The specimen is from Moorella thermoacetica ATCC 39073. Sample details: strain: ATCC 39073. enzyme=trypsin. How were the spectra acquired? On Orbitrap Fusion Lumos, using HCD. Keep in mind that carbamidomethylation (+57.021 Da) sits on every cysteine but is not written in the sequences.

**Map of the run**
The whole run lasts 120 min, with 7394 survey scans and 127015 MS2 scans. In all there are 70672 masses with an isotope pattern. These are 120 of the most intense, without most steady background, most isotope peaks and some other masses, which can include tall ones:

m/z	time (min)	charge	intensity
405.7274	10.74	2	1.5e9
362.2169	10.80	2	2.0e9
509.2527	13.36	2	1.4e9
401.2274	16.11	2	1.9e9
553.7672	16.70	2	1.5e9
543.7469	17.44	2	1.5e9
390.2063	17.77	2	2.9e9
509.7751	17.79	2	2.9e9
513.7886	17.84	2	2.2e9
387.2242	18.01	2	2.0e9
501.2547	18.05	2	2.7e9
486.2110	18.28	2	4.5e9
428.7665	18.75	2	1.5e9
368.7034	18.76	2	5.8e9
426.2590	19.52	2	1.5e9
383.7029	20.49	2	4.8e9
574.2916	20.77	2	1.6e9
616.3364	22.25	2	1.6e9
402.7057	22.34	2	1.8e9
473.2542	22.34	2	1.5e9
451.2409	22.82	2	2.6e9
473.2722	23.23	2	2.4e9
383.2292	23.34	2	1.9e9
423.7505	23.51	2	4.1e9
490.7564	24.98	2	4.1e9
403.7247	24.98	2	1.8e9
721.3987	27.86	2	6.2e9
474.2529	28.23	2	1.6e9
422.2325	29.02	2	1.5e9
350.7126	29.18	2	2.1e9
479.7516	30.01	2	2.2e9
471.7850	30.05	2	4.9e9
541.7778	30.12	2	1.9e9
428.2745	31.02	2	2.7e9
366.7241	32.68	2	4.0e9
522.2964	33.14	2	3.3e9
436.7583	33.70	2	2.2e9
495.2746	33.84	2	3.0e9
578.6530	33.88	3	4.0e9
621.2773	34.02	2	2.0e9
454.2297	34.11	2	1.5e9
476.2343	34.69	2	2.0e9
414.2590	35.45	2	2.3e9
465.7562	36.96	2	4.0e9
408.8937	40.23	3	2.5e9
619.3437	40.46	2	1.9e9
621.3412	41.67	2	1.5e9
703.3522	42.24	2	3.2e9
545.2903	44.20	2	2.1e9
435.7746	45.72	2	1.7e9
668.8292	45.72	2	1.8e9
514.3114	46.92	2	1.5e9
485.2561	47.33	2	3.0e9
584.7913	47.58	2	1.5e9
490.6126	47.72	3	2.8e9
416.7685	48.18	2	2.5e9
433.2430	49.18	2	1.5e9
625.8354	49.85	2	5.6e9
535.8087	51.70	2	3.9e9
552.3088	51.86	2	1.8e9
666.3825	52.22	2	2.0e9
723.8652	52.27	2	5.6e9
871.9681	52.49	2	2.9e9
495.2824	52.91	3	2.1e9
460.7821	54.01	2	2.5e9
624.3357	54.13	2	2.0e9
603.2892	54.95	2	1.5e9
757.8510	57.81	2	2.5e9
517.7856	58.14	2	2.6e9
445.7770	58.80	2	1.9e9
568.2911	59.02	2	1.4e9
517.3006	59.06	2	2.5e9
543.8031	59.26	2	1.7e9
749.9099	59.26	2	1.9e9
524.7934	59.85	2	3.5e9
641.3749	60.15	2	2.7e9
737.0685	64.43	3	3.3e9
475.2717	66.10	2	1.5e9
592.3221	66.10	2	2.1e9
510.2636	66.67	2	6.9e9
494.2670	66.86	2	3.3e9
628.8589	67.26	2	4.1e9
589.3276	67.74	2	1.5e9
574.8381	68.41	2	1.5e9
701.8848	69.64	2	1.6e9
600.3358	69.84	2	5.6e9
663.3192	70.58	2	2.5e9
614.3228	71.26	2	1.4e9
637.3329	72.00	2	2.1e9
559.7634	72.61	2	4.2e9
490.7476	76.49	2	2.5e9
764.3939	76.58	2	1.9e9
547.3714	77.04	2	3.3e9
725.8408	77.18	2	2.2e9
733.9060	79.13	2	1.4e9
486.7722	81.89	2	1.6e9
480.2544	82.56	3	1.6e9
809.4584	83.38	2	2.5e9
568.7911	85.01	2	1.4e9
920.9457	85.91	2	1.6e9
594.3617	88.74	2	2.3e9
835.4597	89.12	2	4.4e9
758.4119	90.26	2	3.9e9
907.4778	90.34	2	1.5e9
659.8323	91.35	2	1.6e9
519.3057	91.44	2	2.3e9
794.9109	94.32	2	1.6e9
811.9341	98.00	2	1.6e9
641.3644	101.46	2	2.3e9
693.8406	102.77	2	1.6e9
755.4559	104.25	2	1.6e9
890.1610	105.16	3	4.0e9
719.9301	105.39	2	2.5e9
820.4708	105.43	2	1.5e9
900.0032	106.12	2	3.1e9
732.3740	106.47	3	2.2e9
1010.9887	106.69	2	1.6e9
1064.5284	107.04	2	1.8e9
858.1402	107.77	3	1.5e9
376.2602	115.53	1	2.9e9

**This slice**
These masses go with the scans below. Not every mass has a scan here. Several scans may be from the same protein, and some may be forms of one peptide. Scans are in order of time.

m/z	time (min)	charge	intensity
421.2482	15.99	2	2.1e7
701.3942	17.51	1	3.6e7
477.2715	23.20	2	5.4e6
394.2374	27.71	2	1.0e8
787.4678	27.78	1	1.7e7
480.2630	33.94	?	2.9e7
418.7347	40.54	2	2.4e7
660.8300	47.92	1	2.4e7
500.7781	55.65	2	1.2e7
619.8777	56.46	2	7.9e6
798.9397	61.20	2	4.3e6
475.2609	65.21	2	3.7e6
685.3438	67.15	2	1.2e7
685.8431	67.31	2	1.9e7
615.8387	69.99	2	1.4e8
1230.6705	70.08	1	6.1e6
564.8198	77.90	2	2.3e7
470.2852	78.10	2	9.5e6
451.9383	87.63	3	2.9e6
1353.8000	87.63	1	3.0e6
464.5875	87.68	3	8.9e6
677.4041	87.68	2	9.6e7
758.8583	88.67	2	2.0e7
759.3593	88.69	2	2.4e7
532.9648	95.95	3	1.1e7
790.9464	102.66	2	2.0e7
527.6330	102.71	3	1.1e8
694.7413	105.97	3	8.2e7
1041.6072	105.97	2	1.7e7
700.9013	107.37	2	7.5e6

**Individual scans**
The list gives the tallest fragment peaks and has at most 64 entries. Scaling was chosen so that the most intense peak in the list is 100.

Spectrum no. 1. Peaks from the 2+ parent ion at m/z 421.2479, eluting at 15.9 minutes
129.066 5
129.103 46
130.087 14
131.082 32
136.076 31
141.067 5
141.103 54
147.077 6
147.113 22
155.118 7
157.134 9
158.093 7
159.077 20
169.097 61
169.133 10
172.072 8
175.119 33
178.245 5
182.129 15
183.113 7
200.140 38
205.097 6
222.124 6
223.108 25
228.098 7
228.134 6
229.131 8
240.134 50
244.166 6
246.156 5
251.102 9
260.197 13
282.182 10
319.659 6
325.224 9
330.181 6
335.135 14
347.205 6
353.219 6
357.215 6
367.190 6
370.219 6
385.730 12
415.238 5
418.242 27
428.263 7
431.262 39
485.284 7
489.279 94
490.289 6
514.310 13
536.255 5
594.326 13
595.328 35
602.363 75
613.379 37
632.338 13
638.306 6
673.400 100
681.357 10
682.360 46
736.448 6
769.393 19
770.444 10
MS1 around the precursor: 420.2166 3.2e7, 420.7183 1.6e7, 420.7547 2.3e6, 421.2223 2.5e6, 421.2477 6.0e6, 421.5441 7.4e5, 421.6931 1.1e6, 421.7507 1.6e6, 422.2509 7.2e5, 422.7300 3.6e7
What it could be:
  APAIAATAR (prob. 0.99)
What each peak is: a2 141.103, y1-NH3 158.093, b2 169.097, y1 175.119, b3-H2O 222.124, y2-NH3 229.131, b3 240.134, y2 246.156, PAI internal 282.182, a4 325.224, y3-NH3 330.181, y3 347.205, b4 353.219, IAAT internal 357.215, y8^2+ 385.730, y4 418.242, y5 489.279, y6 602.363, y7 673.400

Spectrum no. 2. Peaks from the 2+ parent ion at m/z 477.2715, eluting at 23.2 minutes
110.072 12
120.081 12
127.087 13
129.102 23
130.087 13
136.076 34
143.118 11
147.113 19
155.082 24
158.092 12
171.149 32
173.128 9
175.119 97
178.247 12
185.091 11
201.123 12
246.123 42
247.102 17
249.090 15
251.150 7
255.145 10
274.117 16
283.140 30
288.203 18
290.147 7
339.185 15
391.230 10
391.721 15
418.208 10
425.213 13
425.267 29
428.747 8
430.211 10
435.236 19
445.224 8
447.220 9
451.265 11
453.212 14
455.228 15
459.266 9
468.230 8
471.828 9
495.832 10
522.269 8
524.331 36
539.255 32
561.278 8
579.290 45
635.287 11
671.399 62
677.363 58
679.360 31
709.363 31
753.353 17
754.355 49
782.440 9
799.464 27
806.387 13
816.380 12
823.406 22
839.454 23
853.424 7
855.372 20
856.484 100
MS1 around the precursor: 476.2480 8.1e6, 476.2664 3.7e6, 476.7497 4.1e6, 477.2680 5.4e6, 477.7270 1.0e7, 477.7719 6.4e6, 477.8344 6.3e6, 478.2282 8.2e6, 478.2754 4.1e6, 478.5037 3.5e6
What it could be:
  PGQFVHLR (prob. 0.99)
What each peak is: imm. H 110.072, imm. F 120.081, a2 127.087, b2 155.082, y1-NH3 158.092, y1 175.119, HL internal 251.150, a3 255.145, b3 283.140, y2 288.203, y6-NH3^2+ 391.721, y3 425.267, y7^2+ 428.747, b4 430.211, y4 524.331, y5 671.399, y6-NH3 782.440, y6 799.464, y7-NH3 839.454, y7 856.484

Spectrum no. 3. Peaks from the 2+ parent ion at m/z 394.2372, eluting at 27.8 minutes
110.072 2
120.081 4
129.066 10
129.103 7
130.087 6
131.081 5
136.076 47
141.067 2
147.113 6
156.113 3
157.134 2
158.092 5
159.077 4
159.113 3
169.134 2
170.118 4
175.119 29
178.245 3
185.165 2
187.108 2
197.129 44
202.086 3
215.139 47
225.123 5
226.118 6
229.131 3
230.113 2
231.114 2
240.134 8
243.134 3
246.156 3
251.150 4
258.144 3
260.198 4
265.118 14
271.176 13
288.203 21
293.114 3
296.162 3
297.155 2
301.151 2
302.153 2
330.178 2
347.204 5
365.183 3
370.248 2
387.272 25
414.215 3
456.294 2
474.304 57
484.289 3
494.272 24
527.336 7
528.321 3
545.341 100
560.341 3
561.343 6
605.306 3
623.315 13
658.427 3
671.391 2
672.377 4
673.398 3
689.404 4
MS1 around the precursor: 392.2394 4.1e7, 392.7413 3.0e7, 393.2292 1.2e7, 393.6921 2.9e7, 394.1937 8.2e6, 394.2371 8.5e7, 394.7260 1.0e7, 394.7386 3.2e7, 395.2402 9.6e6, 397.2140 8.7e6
What it could be:
  EIASVIR (prob. 0.99)
What each peak is: AS-CO internal 131.081, AS-H2O internal 141.067, y1-NH3 158.092, AS internal 159.077, SV-CO internal 159.113, y1 175.119, SV internal 187.108, a2 215.139, b2-H2O 225.123, ASV-H2O internal 240.134, b2 243.134, ASV internal 258.144, y2-NH3 271.176, y2 288.203, b3-H2O 296.162, y3-NH3 370.248, y3 387.272, y4-H2O 456.294, y4 474.304, y5-H2O 527.336, y5 545.341, y6 658.427

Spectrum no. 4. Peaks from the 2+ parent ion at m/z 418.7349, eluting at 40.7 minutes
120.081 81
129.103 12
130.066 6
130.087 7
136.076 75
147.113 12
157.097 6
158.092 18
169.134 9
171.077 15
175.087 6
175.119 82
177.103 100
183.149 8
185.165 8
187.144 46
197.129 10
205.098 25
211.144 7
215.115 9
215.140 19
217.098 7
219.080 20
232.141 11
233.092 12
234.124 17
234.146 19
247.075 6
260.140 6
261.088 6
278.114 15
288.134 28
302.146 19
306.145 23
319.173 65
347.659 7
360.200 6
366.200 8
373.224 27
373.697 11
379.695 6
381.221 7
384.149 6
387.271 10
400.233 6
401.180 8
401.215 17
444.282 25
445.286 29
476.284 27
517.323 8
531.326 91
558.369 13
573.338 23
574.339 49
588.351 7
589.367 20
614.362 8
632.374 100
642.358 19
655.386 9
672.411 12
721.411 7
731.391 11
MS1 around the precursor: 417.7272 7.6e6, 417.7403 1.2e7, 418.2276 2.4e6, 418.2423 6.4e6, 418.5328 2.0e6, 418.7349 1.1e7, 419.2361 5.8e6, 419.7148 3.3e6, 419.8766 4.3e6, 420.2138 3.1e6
What it could be:
  GFTLVSGR (prob. 0.98)
What each peak is: imm. F 120.081, y1-NH3 158.092, y1 175.119, a2 177.103, TL-CO internal 187.144, TL-H2O internal 197.129, b2 205.098, y2-NH3 215.115, TL internal 215.140, y2 232.141, b3-H2O 288.134, y3-NH3 302.146, b3 306.145, y3 319.173, y7-H2O^2+ 381.221, y4-H2O 400.233, b4-H2O 401.215, y5 531.326, y6-H2O 614.362, y6 632.374

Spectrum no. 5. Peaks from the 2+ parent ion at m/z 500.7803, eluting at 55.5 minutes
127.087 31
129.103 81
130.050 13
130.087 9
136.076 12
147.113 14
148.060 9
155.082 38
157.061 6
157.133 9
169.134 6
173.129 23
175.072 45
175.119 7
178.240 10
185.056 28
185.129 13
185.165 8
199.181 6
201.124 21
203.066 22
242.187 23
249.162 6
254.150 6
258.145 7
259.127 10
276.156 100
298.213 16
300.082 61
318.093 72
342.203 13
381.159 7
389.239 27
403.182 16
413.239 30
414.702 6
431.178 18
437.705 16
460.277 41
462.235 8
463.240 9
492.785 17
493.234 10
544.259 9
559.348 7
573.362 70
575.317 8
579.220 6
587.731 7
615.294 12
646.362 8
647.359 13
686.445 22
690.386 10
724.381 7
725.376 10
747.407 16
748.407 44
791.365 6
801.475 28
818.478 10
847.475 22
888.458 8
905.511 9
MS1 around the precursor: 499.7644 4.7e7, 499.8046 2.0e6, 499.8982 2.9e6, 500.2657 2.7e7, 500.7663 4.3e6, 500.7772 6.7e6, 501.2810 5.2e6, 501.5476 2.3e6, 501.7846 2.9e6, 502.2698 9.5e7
What it could be:
  GPVTALWEK (prob. 0.90)
What each peak is: a2 127.087, y1-H2O 129.103, y1-NH3 130.087, y1 147.113, b2 155.082, b3 254.150, y2-H2O 258.145, y2-NH3 259.127, y2 276.156, y3 462.235, y4 575.317, y5 646.362, y6 747.407

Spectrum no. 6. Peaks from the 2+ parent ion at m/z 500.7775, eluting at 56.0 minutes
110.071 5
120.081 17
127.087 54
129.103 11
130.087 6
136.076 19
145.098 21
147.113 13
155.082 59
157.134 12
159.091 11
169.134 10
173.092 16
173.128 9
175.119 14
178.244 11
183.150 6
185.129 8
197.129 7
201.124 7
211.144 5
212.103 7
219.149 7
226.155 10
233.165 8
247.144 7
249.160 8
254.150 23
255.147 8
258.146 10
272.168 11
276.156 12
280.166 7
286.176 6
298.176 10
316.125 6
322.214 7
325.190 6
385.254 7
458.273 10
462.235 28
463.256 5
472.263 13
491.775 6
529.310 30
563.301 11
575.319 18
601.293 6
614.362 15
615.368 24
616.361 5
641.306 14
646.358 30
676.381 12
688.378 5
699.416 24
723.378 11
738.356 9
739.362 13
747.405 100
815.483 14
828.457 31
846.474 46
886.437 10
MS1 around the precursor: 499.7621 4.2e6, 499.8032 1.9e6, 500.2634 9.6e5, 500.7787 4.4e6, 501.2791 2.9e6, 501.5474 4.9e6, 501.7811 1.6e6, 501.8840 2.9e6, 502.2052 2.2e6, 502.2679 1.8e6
Same precursor as scan 5. Recurring here: scan 5's b2, b3, y1, y2, y3, y4, y5 and y6.
What it could be:
  GPVTALWEK (prob. 0.99)
What each peak is: a2 127.087, y1-H2O 129.103, y1-NH3 130.087, TA-CO internal 145.098, y1 147.113, b2 155.082, AL-CO internal 157.134, imm. W 159.091, PV-CO internal 169.134, TA internal 173.092, VT-CO internal 173.128, AL internal 185.129, PV internal 197.129, VT internal 201.124, a3 226.155, b3 254.150, y2-H2O 258.146, y2 276.156, PVT-H2O internal 280.166, TAL internal 286.176, PVT internal 298.176, y3 462.235, y8-H2O^2+ 463.256, y8^2+ 472.263, precursor-H2O^2+ 491.775, y4 575.319, y5 646.358, y6 747.405, y7-H2O 828.457, y7 846.474

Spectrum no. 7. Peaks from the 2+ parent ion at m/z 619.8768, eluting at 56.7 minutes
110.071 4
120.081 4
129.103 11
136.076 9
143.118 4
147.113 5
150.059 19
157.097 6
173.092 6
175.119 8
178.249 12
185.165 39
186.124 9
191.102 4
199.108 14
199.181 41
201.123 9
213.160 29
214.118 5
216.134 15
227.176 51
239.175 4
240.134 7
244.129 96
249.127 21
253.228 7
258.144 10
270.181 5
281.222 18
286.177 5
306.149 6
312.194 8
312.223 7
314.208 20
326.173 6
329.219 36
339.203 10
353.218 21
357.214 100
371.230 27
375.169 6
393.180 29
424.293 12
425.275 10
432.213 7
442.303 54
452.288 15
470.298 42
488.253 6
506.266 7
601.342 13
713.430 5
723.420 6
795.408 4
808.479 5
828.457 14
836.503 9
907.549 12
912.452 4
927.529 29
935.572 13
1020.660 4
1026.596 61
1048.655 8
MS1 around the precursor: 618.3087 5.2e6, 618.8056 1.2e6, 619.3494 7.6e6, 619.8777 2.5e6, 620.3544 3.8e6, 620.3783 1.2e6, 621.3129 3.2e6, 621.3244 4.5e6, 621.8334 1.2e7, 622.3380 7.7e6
What it could be:
  LVVVDRPGVLAT (prob. 0.99)
What each peak is: y2-H2O 173.092, a2 185.165, y2 191.102, b2 213.160, GVL internal 270.181, y3-H2O 286.177, b3 312.223, y7^2+ 357.214, y7 713.430, y8 828.457, b8 836.503, y9 927.529, b9 935.572, a10 1020.660, y10 1026.596, b10 1048.655

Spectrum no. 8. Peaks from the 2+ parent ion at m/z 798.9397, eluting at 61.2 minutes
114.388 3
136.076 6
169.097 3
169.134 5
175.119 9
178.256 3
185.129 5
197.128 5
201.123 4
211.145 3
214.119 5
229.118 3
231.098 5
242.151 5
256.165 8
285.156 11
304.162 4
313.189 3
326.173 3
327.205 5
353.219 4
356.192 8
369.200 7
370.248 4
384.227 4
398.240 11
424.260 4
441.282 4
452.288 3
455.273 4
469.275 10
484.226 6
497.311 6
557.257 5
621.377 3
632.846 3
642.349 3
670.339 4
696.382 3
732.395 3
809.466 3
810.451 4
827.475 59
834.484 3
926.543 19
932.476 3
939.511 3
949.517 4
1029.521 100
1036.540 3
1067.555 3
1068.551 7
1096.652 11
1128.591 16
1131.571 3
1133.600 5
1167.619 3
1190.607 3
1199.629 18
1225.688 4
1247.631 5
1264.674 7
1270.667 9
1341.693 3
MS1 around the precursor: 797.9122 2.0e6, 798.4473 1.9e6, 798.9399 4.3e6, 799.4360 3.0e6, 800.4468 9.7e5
What it could be:
  LAAAAAVPAEVSLEER (prob. 0.90)
What each peak is: PA internal 169.097, VP-CO internal 169.134, y1 175.119, b2 185.129, VP internal 197.128, SL internal 201.123, AAA internal 214.119, EV internal 229.118, AAV internal 242.151, b3 256.165, AAAA internal 285.156, y2 304.162, AAAV internal 313.189, b4 327.205, a5 370.248, b5 398.240, a6 441.282, b6 469.275, y6 732.395, y8 932.476, y9 1029.521, y10 1128.591, y11 1199.629, y12 1270.667, y13 1341.693

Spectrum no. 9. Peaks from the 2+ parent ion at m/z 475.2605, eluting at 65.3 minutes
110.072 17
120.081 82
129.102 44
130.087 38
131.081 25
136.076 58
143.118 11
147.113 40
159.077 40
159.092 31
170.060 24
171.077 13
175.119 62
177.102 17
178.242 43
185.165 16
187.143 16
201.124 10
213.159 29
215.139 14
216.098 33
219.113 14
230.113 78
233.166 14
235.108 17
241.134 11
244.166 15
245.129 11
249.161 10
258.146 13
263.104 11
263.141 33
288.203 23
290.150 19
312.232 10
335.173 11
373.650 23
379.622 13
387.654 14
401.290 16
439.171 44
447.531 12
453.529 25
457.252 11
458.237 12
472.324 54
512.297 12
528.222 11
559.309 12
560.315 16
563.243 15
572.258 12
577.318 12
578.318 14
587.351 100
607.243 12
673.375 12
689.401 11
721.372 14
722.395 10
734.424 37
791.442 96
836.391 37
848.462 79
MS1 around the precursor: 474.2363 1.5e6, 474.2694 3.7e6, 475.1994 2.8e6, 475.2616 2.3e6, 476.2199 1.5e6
What it could be:
  TGGFDALLR (prob. 0.99)
What each peak is: imm. F 120.081, a2 131.081, b2 159.077, y1 175.119, b3 216.098, y2 288.203, y3 401.290, y4 472.324, y5 587.351, y6 734.424, y7 791.442, y8 848.462

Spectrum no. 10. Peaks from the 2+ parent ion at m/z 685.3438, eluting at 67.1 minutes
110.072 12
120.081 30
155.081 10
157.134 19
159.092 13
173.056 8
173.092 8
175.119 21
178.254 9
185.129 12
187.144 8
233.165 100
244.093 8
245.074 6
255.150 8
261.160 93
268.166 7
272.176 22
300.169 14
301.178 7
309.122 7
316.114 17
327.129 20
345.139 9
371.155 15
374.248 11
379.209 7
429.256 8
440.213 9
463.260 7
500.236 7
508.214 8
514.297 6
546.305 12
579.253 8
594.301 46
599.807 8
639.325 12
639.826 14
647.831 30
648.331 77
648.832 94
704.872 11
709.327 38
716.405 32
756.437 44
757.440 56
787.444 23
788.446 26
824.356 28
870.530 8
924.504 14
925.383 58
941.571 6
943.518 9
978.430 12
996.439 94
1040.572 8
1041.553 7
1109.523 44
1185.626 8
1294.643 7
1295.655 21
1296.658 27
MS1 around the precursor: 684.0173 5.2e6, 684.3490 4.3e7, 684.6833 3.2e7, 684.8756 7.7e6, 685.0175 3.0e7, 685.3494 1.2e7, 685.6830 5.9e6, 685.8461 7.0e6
What it could be:
  LFIATDDGSAGFR (prob. 0.99)
What each peak is: imm. F 120.081, AT-H2O internal 155.081, IA-CO internal 157.134, AT internal 173.092, y1 175.119, IA internal 185.129, a2 233.165, b2 261.160, b3 374.248, y3 379.209, y6 594.301, y7 709.327, y8 824.356, y10-H2O 978.430, y10 996.439, y11 1109.523
Likely co-fragmented peptide: GDATLWIPGTDHAGIATQAR, 3+, precursor 684.35. Ions: b2 173.056, b3 244.093, b4 345.139, y7 716.405, y8 787.444, y9 924.504, y13 1294.643

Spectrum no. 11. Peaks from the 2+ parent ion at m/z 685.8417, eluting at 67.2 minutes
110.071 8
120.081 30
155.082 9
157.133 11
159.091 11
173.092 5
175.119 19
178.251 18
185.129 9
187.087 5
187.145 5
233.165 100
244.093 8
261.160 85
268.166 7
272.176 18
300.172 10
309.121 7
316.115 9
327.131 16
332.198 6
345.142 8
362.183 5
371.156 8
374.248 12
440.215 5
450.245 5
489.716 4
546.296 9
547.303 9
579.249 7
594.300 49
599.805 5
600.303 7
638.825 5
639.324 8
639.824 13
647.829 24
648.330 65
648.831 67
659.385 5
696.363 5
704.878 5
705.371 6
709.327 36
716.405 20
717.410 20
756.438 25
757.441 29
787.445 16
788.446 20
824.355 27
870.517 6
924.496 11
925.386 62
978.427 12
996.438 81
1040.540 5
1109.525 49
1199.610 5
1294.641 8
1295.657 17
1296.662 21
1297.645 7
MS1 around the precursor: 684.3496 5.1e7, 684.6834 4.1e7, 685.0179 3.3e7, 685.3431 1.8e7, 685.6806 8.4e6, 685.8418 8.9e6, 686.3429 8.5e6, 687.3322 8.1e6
What it could be:
  LFIATDDGSAGFR selected as M+1 (prob. 0.99)
What each peak is: imm. F 120.081, AT-H2O internal 155.082, IA-CO internal 157.133, AT internal 173.092, y1 175.119, IA internal 185.129, a2 233.165, b2 261.160, FIA internal 332.198, y3-NH3 362.183, b3 374.248, y4 450.245, y10-H2O^2+ 489.716, y6 594.300, y7 709.327, y8 824.355, y10-H2O 978.427, y10 996.438, y11 1109.525

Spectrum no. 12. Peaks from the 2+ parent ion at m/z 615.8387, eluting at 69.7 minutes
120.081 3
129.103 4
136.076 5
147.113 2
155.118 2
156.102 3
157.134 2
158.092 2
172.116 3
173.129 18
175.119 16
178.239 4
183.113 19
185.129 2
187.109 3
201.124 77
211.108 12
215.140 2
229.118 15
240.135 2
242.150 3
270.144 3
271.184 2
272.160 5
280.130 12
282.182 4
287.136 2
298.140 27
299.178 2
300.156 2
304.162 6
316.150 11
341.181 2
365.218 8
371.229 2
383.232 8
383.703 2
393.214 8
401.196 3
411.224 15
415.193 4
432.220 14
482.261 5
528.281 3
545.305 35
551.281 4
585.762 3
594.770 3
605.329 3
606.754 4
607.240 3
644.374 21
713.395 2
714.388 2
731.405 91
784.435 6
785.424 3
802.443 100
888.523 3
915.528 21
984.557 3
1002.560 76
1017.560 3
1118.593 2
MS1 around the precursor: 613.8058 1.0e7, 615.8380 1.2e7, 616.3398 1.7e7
What it could be:
  EVSLASVIQER (prob. 0.99)
What each peak is: LA-CO internal 157.134, y1-NH3 158.092, y1 175.119, LA internal 185.129, VS internal 187.109, a2 201.124, b2-H2O 211.108, b2 229.118, IQ internal 242.150, SLA internal 272.160, y2-NH3 287.136, b3-H2O 298.140, y2 304.162, b3 316.150, VSLA internal 371.229, y7-NH3^2+ 393.214, b4-H2O 411.224, y3-NH3 415.193, y3 432.220, b5-H2O 482.261, y4-NH3 528.281, y4 545.305, y5 644.374, y6-H2O 713.395, y6 731.405, y7-H2O 784.435, y7 802.443, y8 915.528, y9-H2O 984.557, y9 1002.560

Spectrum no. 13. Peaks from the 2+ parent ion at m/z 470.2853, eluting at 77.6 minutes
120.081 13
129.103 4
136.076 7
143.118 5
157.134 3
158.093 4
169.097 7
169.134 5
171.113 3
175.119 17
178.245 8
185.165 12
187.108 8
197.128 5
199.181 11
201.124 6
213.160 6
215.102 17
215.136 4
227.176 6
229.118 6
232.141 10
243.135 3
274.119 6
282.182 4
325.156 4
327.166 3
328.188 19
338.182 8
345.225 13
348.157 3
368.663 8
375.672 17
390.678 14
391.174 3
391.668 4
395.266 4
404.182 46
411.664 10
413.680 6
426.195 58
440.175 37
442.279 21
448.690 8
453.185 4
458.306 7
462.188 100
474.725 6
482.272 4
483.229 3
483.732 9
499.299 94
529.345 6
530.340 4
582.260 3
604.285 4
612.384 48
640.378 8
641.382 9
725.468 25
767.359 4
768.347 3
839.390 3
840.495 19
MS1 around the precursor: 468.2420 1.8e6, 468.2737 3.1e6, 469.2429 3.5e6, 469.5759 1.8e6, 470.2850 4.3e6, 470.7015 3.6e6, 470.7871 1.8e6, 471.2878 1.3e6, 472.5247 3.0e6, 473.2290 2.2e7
What it could be:
  VDLLGPLGR (prob. 0.99)
What each peak is: y1-NH3 158.093, y1 175.119, a2 187.108, b2 215.102, y2 232.141, b3 328.188, y3 345.225, y4 442.279, y5-NH3 482.272, y5 499.299, y6 612.384, y7 725.468, y8 840.495

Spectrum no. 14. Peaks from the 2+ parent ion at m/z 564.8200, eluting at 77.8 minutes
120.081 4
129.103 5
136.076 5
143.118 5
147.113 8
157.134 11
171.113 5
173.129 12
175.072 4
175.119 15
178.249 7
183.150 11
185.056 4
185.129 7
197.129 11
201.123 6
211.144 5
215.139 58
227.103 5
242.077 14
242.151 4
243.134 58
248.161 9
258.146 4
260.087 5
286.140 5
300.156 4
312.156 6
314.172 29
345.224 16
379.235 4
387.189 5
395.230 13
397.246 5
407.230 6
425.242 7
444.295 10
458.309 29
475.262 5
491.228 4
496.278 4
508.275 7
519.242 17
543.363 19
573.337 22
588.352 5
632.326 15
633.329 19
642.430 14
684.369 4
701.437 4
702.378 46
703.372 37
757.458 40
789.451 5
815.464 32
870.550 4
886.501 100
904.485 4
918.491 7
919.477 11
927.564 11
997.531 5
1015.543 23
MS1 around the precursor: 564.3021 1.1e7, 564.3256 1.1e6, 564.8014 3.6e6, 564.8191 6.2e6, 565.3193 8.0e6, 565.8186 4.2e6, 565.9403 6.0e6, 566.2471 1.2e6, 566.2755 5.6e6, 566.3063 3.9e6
What it could be:
  LEALEDLGIR (prob. 0.99)
What each peak is: LG-CO internal 143.118, AL-CO internal 157.134, LG internal 171.113, y1 175.119, AL internal 185.129, a2 215.139, b2 243.134, DLG internal 286.140, b3 314.172, y3 345.224, y4 458.309, y9^2+ 508.275, y5 573.337, y6-H2O 684.369, y6 702.378, y7 815.464, y8 886.501, y9-H2O 997.531, y9 1015.543

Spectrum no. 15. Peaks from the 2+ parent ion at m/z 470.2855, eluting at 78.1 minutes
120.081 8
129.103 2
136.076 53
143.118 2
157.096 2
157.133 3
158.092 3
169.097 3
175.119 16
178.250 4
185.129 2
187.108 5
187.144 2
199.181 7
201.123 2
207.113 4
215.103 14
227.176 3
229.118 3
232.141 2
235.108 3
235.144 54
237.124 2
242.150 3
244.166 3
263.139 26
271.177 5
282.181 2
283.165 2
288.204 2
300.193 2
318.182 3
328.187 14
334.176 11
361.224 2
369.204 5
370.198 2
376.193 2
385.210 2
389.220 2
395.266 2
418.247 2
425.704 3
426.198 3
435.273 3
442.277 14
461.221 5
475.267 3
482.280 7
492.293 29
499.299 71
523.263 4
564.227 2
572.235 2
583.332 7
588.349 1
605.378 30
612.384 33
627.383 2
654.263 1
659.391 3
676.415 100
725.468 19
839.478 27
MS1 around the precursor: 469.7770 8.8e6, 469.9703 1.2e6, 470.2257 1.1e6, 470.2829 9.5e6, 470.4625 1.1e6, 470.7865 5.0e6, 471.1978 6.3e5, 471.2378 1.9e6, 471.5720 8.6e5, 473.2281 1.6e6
Same precursor as scan 13. The peaks in common include scan 13's b2, b3, y1, y2, y4, y5, y6 and y7.
What it could be:
  VDLLGPLGR (prob. 0.99)
What each peak is: y1-NH3 158.092, y1 175.119, a2 187.108, b2 215.103, y2 232.141, a3 300.193, b3 328.187, y4 442.277, y5 499.299, y6 612.384, y7 725.468
Likely co-fragmented peptide: VYALGFLR, 2+, precursor 469.78. Ions: b2 263.139, y2 288.204, b3 334.176, y3 435.273, y4 492.293, y5 605.378, y6 676.415, y7 839.478

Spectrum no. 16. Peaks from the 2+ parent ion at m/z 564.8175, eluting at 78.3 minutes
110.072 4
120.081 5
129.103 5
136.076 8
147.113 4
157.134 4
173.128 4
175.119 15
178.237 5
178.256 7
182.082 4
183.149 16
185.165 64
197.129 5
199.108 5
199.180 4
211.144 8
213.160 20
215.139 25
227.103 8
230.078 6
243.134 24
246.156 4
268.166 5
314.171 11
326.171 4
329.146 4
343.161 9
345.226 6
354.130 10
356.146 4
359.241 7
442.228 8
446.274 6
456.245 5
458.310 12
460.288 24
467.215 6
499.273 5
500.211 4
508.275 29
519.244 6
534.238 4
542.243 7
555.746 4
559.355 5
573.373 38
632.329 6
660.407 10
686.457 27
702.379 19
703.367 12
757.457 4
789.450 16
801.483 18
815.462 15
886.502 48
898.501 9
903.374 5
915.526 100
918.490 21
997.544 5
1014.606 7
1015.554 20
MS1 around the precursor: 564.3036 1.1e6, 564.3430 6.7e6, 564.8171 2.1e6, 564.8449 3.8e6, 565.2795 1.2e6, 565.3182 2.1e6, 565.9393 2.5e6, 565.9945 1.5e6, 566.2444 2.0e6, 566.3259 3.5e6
The same precursor as scan 14. Shared peaks include scan 14's b3, y1, y3, y4, y6, y7, y8 and y9^2+.
What it could be:
  LEALEDLGIR (prob. 0.99)
What each peak is: y1 175.119, a2 215.139, b2 243.134, b3 314.171, y3 345.226, y4 458.310, y9-H2O^2+ 499.273, y9^2+ 508.275, y6 702.379, y7 815.462, y8 886.502
Likely co-fragmented peptide: LVNDLLTLAR, 2+, precursor 564.34. Ions: b2 213.160, y2 246.156, y3 359.241, b4 442.228, y4 460.288, y5 573.373, y6 686.457, y7 801.483, y8 915.526

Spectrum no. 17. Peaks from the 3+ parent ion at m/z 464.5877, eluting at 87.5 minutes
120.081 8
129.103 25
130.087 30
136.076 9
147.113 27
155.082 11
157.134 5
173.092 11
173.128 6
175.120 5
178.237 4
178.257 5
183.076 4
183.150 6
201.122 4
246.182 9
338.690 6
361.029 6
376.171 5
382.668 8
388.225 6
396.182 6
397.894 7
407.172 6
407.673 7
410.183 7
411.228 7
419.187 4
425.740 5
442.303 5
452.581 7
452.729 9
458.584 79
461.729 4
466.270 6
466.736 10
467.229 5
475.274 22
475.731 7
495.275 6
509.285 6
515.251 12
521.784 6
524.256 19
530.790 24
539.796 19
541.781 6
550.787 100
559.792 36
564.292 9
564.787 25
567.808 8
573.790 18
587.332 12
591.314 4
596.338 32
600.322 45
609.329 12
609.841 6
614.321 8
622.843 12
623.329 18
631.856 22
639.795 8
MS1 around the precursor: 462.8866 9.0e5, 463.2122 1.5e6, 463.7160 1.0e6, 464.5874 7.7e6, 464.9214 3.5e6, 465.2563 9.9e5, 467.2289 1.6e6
What it could be: none found

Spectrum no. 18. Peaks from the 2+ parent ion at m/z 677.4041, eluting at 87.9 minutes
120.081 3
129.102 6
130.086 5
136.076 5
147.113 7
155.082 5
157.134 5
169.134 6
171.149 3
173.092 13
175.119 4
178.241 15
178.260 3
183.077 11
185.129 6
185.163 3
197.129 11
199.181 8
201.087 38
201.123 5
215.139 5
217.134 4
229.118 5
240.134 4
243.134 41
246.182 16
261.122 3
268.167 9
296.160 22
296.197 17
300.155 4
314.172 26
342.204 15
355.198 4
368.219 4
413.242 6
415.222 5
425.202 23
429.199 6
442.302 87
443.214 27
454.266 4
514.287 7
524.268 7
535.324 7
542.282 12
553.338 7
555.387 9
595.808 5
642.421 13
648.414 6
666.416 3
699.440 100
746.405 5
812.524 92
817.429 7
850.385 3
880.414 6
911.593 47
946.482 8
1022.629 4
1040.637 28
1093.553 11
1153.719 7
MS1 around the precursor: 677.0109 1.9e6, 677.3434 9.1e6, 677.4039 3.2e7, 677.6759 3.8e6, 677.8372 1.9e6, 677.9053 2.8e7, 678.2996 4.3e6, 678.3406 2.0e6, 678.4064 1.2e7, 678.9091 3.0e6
What it could be:
  EALEVLGSLPVVK (prob. 0.99)
What each peak is: y1-H2O 129.102, y1-NH3 130.086, y1 147.113, AL-CO internal 157.134, PV-CO internal 169.134, a2 173.092, b2-H2O 183.077, AL internal 185.129, PV internal 197.129, b2 201.087, SL internal 201.123, LE-CO internal 215.139, EV internal 229.118, LE internal 243.134, y2 246.182, b3-H2O 296.160, PVV internal 296.197, b3 314.172, LEV internal 342.204, GSLP internal 355.198, ALEV internal 413.242, a4 415.222, b4-H2O 425.202, y4 442.302, b4 443.214, a5 514.287, b5-H2O 524.268, b5 542.282, y5 555.387, y6 642.421, y7 699.440, y8 812.524, y9 911.593, y10-H2O 1022.629, y10 1040.637, y11 1153.719

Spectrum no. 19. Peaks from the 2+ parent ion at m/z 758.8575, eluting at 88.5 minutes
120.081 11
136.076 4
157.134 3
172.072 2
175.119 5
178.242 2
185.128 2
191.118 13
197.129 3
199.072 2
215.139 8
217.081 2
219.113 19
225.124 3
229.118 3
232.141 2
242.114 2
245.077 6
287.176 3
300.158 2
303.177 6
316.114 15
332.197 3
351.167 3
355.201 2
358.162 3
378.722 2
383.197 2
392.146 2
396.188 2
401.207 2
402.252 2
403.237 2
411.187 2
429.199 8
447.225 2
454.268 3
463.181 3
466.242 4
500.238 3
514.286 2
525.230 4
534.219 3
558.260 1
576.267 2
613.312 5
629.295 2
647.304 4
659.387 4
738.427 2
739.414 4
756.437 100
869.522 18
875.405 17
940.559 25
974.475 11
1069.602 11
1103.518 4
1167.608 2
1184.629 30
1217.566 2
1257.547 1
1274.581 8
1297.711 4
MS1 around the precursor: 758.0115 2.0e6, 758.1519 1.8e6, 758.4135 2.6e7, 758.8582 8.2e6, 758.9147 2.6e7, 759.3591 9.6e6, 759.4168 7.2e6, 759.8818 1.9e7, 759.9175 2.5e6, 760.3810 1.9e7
What it could be:
  ELGNEVDFFYGAR (prob. 0.99)
What each peak is: imm. F 120.081, imm. Y 136.076, y1 175.119, a2 215.139, b2-H2O 225.124, b3 300.158, y3 303.177, b4-H2O 396.188, y7-H2O^2+ 429.199, y4 466.242, b5-H2O 525.230, y5 613.312, y7 875.405, y8 974.475, y9 1103.518, y10 1217.566, y11-NH3 1257.547, y11 1274.581
Likely co-fragmented peptide: FAIDEALPGSLVAGR, 2+, precursor 758.41. Ions: b2 219.113, y2 232.141, b3 332.197, b4 447.225, b5 576.267, b6 647.304, y7 659.387, y8 756.437, y9 869.522, y10 940.559, y11 1069.602, y12 1184.629, y13 1297.711

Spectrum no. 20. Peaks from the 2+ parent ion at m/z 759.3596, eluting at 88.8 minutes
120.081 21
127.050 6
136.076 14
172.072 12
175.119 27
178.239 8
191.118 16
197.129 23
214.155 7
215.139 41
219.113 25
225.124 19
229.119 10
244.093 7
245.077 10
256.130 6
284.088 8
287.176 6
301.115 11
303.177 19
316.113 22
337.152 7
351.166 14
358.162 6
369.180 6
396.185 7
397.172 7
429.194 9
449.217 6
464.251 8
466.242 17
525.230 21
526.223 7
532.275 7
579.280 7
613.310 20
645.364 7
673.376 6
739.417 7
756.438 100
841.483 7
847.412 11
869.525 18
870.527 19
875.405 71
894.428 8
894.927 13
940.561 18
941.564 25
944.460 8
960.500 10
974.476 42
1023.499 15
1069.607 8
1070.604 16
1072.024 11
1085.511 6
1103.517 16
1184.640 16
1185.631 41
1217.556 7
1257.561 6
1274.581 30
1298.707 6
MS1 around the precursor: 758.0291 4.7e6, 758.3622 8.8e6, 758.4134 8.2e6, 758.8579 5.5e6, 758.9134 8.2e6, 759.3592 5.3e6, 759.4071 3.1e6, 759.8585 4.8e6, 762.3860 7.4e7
What it could be:
  ELGNEVDFFYGAR selected as M+1 (prob. 0.99)
What each peak is: imm. F 120.081, imm. Y 136.076, GN internal 172.072, y1 175.119, a2 215.139, b2-H2O 225.124, EV internal 229.119, NE internal 244.093, GNE internal 301.115, y3 303.177, b4-H2O 396.185, b4-NH3 397.172, y4-NH3 449.217, y4 466.242, b5-H2O 525.230, y5 613.310, y7 875.405, y8 974.476, y9-H2O 1085.511, y9 1103.517, y10 1217.556, y11-NH3 1257.561, y11 1274.581

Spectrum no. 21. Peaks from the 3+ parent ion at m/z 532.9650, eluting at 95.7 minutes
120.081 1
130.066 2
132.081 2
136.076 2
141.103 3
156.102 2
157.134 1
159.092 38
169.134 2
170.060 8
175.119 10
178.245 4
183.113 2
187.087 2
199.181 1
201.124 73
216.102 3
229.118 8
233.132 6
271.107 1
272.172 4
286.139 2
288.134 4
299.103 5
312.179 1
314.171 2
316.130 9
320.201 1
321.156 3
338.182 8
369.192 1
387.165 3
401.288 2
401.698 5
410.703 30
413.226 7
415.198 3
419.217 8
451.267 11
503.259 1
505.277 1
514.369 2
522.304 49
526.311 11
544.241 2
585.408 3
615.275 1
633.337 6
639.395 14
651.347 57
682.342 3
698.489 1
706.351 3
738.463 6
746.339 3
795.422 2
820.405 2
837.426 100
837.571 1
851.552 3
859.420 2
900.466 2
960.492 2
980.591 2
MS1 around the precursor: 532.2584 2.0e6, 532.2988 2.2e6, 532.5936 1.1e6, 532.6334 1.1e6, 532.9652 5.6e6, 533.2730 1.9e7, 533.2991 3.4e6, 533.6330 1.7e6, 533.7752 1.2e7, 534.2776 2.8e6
What it could be:
  M[Oxidation]LGDLAELVLITHR (prob. 0.90)
What each peak is: y1 175.119, a2 233.132, y2 312.179, y5^2+ 320.201, y3 413.226, y4 526.311, y5 639.395, b7-CH4SO 682.342, y6 738.463, b7 746.339, b8-CH4SO 795.422, y7 851.552, b8 859.420, y8 980.591
Likely co-fragmented peptide: DIWEALYR, 2+, precursor 533.27. Ions: b2 229.118, y2 338.182, b3 415.198, y3 451.267, y4 522.304, b4 544.241, b5 615.275, y5 651.347, y6 837.426

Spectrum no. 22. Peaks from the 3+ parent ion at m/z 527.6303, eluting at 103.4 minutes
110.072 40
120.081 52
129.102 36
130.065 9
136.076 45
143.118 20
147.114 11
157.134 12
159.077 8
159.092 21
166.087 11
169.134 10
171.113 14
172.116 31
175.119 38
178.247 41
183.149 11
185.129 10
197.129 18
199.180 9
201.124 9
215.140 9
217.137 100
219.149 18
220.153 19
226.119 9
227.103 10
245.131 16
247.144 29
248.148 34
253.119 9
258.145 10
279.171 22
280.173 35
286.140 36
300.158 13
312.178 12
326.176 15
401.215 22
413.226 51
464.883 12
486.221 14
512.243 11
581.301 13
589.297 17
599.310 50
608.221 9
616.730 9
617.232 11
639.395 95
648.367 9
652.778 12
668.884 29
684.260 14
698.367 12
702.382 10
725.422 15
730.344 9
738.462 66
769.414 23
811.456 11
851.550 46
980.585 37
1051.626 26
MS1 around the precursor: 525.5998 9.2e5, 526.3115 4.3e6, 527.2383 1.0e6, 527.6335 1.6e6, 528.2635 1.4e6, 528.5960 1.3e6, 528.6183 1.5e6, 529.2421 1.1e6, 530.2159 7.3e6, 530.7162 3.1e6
Relative to scan 21, the neutral mass is about 16.00 Da lighter. Recurring here: scan 21's y1, y2, y3, y5, y6, y7 and y8. Moved by the same mass: scan 21's b7 to 730.344.
What it could be:
  MLGDLAELVLITHR (prob. 0.90)
What each peak is: imm. H 110.072, y1 175.119, a2 217.137, b2 245.131, LGD internal 286.140, DLA internal 300.158, y2 312.178, y3 413.226, y5 639.395, y12^2+ 668.884, y13^2+ 725.422, b7 730.344, y6 738.462, y7 851.550, y8 980.585, y9 1051.626

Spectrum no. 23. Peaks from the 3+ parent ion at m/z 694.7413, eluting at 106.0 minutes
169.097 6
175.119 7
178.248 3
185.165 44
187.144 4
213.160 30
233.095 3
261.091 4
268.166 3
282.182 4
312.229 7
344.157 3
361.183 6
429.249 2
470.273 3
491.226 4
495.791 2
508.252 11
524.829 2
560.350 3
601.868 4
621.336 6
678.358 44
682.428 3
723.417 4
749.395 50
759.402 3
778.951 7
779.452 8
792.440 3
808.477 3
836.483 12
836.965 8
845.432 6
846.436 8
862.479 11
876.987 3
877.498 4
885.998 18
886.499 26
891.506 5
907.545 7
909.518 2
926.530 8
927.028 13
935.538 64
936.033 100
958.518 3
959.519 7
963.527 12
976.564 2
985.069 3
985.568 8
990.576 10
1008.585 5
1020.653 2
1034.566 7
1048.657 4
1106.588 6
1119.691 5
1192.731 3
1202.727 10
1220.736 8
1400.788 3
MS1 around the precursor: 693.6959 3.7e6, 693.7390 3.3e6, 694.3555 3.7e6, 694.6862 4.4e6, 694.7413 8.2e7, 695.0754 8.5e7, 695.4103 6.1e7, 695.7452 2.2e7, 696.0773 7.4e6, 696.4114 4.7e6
Against scan 7, this peptide measures about 843.46 Da heavier. Shared peaks include that scan's b2, b3 and b10. Shifted by that mass, divided by the ion's charge: that scan's y2 to 1034.566 (y10 here), y7^2+ to 778.951 (y15^2+ here).
What it could be:
  LVVVDRPGVLATIAGIFGER (prob. 0.99)
What each peak is: y1 175.119, a2 185.165, b2 213.160, b3 312.229, y3-NH3 344.157, y3 361.183, VVDR internal 470.273, y4-NH3 491.226, y4 508.252, b10^2+ 524.829, b11^2+ 560.350, b12-H2O^2+ 601.868, y5 621.336, y6 678.358, b6 682.428, y7 749.395, y15^2+ 778.951, y15^2+ M+1 779.452, y8 862.479, y17-H2O^2+ 876.987, y17^2+ 885.998, y17^2+ M+1 886.499, y18-H2O^2+ 926.530, y18-H2O^2+ M+1 927.028, y18^2+ 935.538, y18^2+ M+1 936.033, y9 963.527, y19^2+ 985.069, a10 1020.653, y10 1034.566, b10 1048.657, b11 1119.691, b12-H2O 1202.727, b12 1220.736, y14 1400.788

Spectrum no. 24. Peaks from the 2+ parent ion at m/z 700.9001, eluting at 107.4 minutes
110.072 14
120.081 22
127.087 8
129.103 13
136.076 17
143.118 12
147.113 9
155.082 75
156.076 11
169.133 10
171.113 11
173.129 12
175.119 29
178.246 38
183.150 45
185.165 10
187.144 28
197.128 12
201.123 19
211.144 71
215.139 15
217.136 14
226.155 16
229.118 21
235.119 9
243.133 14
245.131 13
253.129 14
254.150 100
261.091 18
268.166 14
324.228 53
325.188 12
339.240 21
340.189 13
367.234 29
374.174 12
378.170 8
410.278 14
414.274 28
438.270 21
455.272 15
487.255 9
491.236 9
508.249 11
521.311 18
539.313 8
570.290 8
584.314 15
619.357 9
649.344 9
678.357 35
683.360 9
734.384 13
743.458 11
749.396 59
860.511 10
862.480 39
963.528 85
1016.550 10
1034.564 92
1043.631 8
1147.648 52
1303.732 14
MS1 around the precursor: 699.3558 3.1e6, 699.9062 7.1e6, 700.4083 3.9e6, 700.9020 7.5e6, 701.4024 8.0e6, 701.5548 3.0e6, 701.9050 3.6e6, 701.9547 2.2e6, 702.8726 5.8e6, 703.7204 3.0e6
Against scan 23, the neutral mass is about 681.42 Da lighter. Shared peaks include that scan's y1, y4, y6, y7, y8, y9 and y10. Shifted by that mass: scan 23's b10 to 367.234 (b4 here), b11 to 438.270 (b5 here).
What it could be:
  PGVLATIAGIFGER (prob. 0.99)
What each peak is: imm. F 120.081, a2 127.087, GI-CO internal 143.118, b2 155.082, GI internal 171.113, y1 175.119, TI-CO internal 187.144, TI-H2O internal 197.128, TI internal 215.139, a3 226.155, b3 254.150, a4 339.240, b4 367.234, a5 410.278, b5 438.270, y4 508.249, b6-H2O 521.311, y6 678.357, y7 749.396, y8 862.480, y9 963.528, y10-H2O 1016.550, y10 1034.564, y11 1147.648, y13 1303.732

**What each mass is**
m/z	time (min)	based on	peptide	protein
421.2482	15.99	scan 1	APAIAATAR	pyrK
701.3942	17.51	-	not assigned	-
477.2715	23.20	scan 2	PGQFVHLR	pyrK
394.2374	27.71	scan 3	EIASVIR	Homoserine dehydrogenase (Q2RIW9)
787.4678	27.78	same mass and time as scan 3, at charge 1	EIASVIR	Homoserine dehydrogenase (Q2RIW9)
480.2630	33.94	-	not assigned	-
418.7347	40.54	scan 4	GFTLVSGR	pyrK
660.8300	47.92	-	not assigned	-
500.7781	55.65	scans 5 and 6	GPVTALWEK	pyrK
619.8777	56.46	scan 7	LVVVDRPGVLAT	Homoserine dehydrogenase (Q2RIW9)
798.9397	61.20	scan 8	LAAAAAVPAEVSLEER	pyrK
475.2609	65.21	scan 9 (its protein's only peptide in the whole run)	TGGFDALLR	Membrane protein, putative (Q2RGM3) (rests on one peptide)
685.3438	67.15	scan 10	LFIATDDGSAGFR	pyrK
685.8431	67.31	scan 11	LFIATDDGSAGFR selected as M+1	pyrK
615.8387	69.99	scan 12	EVSLASVIQER	Homoserine dehydrogenase (Q2RIW9)
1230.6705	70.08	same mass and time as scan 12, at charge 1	EVSLASVIQER	Homoserine dehydrogenase (Q2RIW9)
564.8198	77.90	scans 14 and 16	LEALEDLGIR	pyrK
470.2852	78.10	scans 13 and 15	VDLLGPLGR	pyrK
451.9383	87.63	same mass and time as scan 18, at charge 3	EALEVLGSLPVVK	Homoserine dehydrogenase (Q2RIW9)
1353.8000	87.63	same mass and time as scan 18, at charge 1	EALEVLGSLPVVK	Homoserine dehydrogenase (Q2RIW9)
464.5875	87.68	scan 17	not assigned	-
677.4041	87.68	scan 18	EALEVLGSLPVVK	Homoserine dehydrogenase (Q2RIW9)
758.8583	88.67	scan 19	ELGNEVDFFYGAR	pyrK
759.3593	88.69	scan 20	ELGNEVDFFYGAR selected as M+1	pyrK
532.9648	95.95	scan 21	M[Oxidation]LGDLAELVLITHR	Homoserine dehydrogenase (Q2RIW9)
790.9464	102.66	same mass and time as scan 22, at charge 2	MLGDLAELVLITHR	Homoserine dehydrogenase (Q2RIW9)
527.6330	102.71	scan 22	MLGDLAELVLITHR	Homoserine dehydrogenase (Q2RIW9)
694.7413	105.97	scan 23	LVVVDRPGVLATIAGIFGER	Homoserine dehydrogenase (Q2RIW9)
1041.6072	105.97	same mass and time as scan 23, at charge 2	LVVVDRPGVLATIAGIFGER	Homoserine dehydrogenase (Q2RIW9)
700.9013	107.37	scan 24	PGVLATIAGIFGER	Homoserine dehydrogenase (Q2RIW9)

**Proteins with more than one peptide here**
- Scans 1, 2, 4, 5, 6, 8, 10, 11, 13, 14, 15, 16, 19 and 20: 9 peptides of Dihydroorotate dehydrogenase B (NAD(+)), electron transfer subunit (pyrK, Q2RGL9). These scans cover residues 25-41, 87-103, 126-138, 146-177 and 202-217 of its 260 residues.
- Scans 3, 7, 12, 18, 21, 22, 23 and 24: 7 peptides of Homoserine dehydrogenase (Moth_1307, Q2RIW9). These scans cover residues 354-398 and 406-425 of its 432 residues.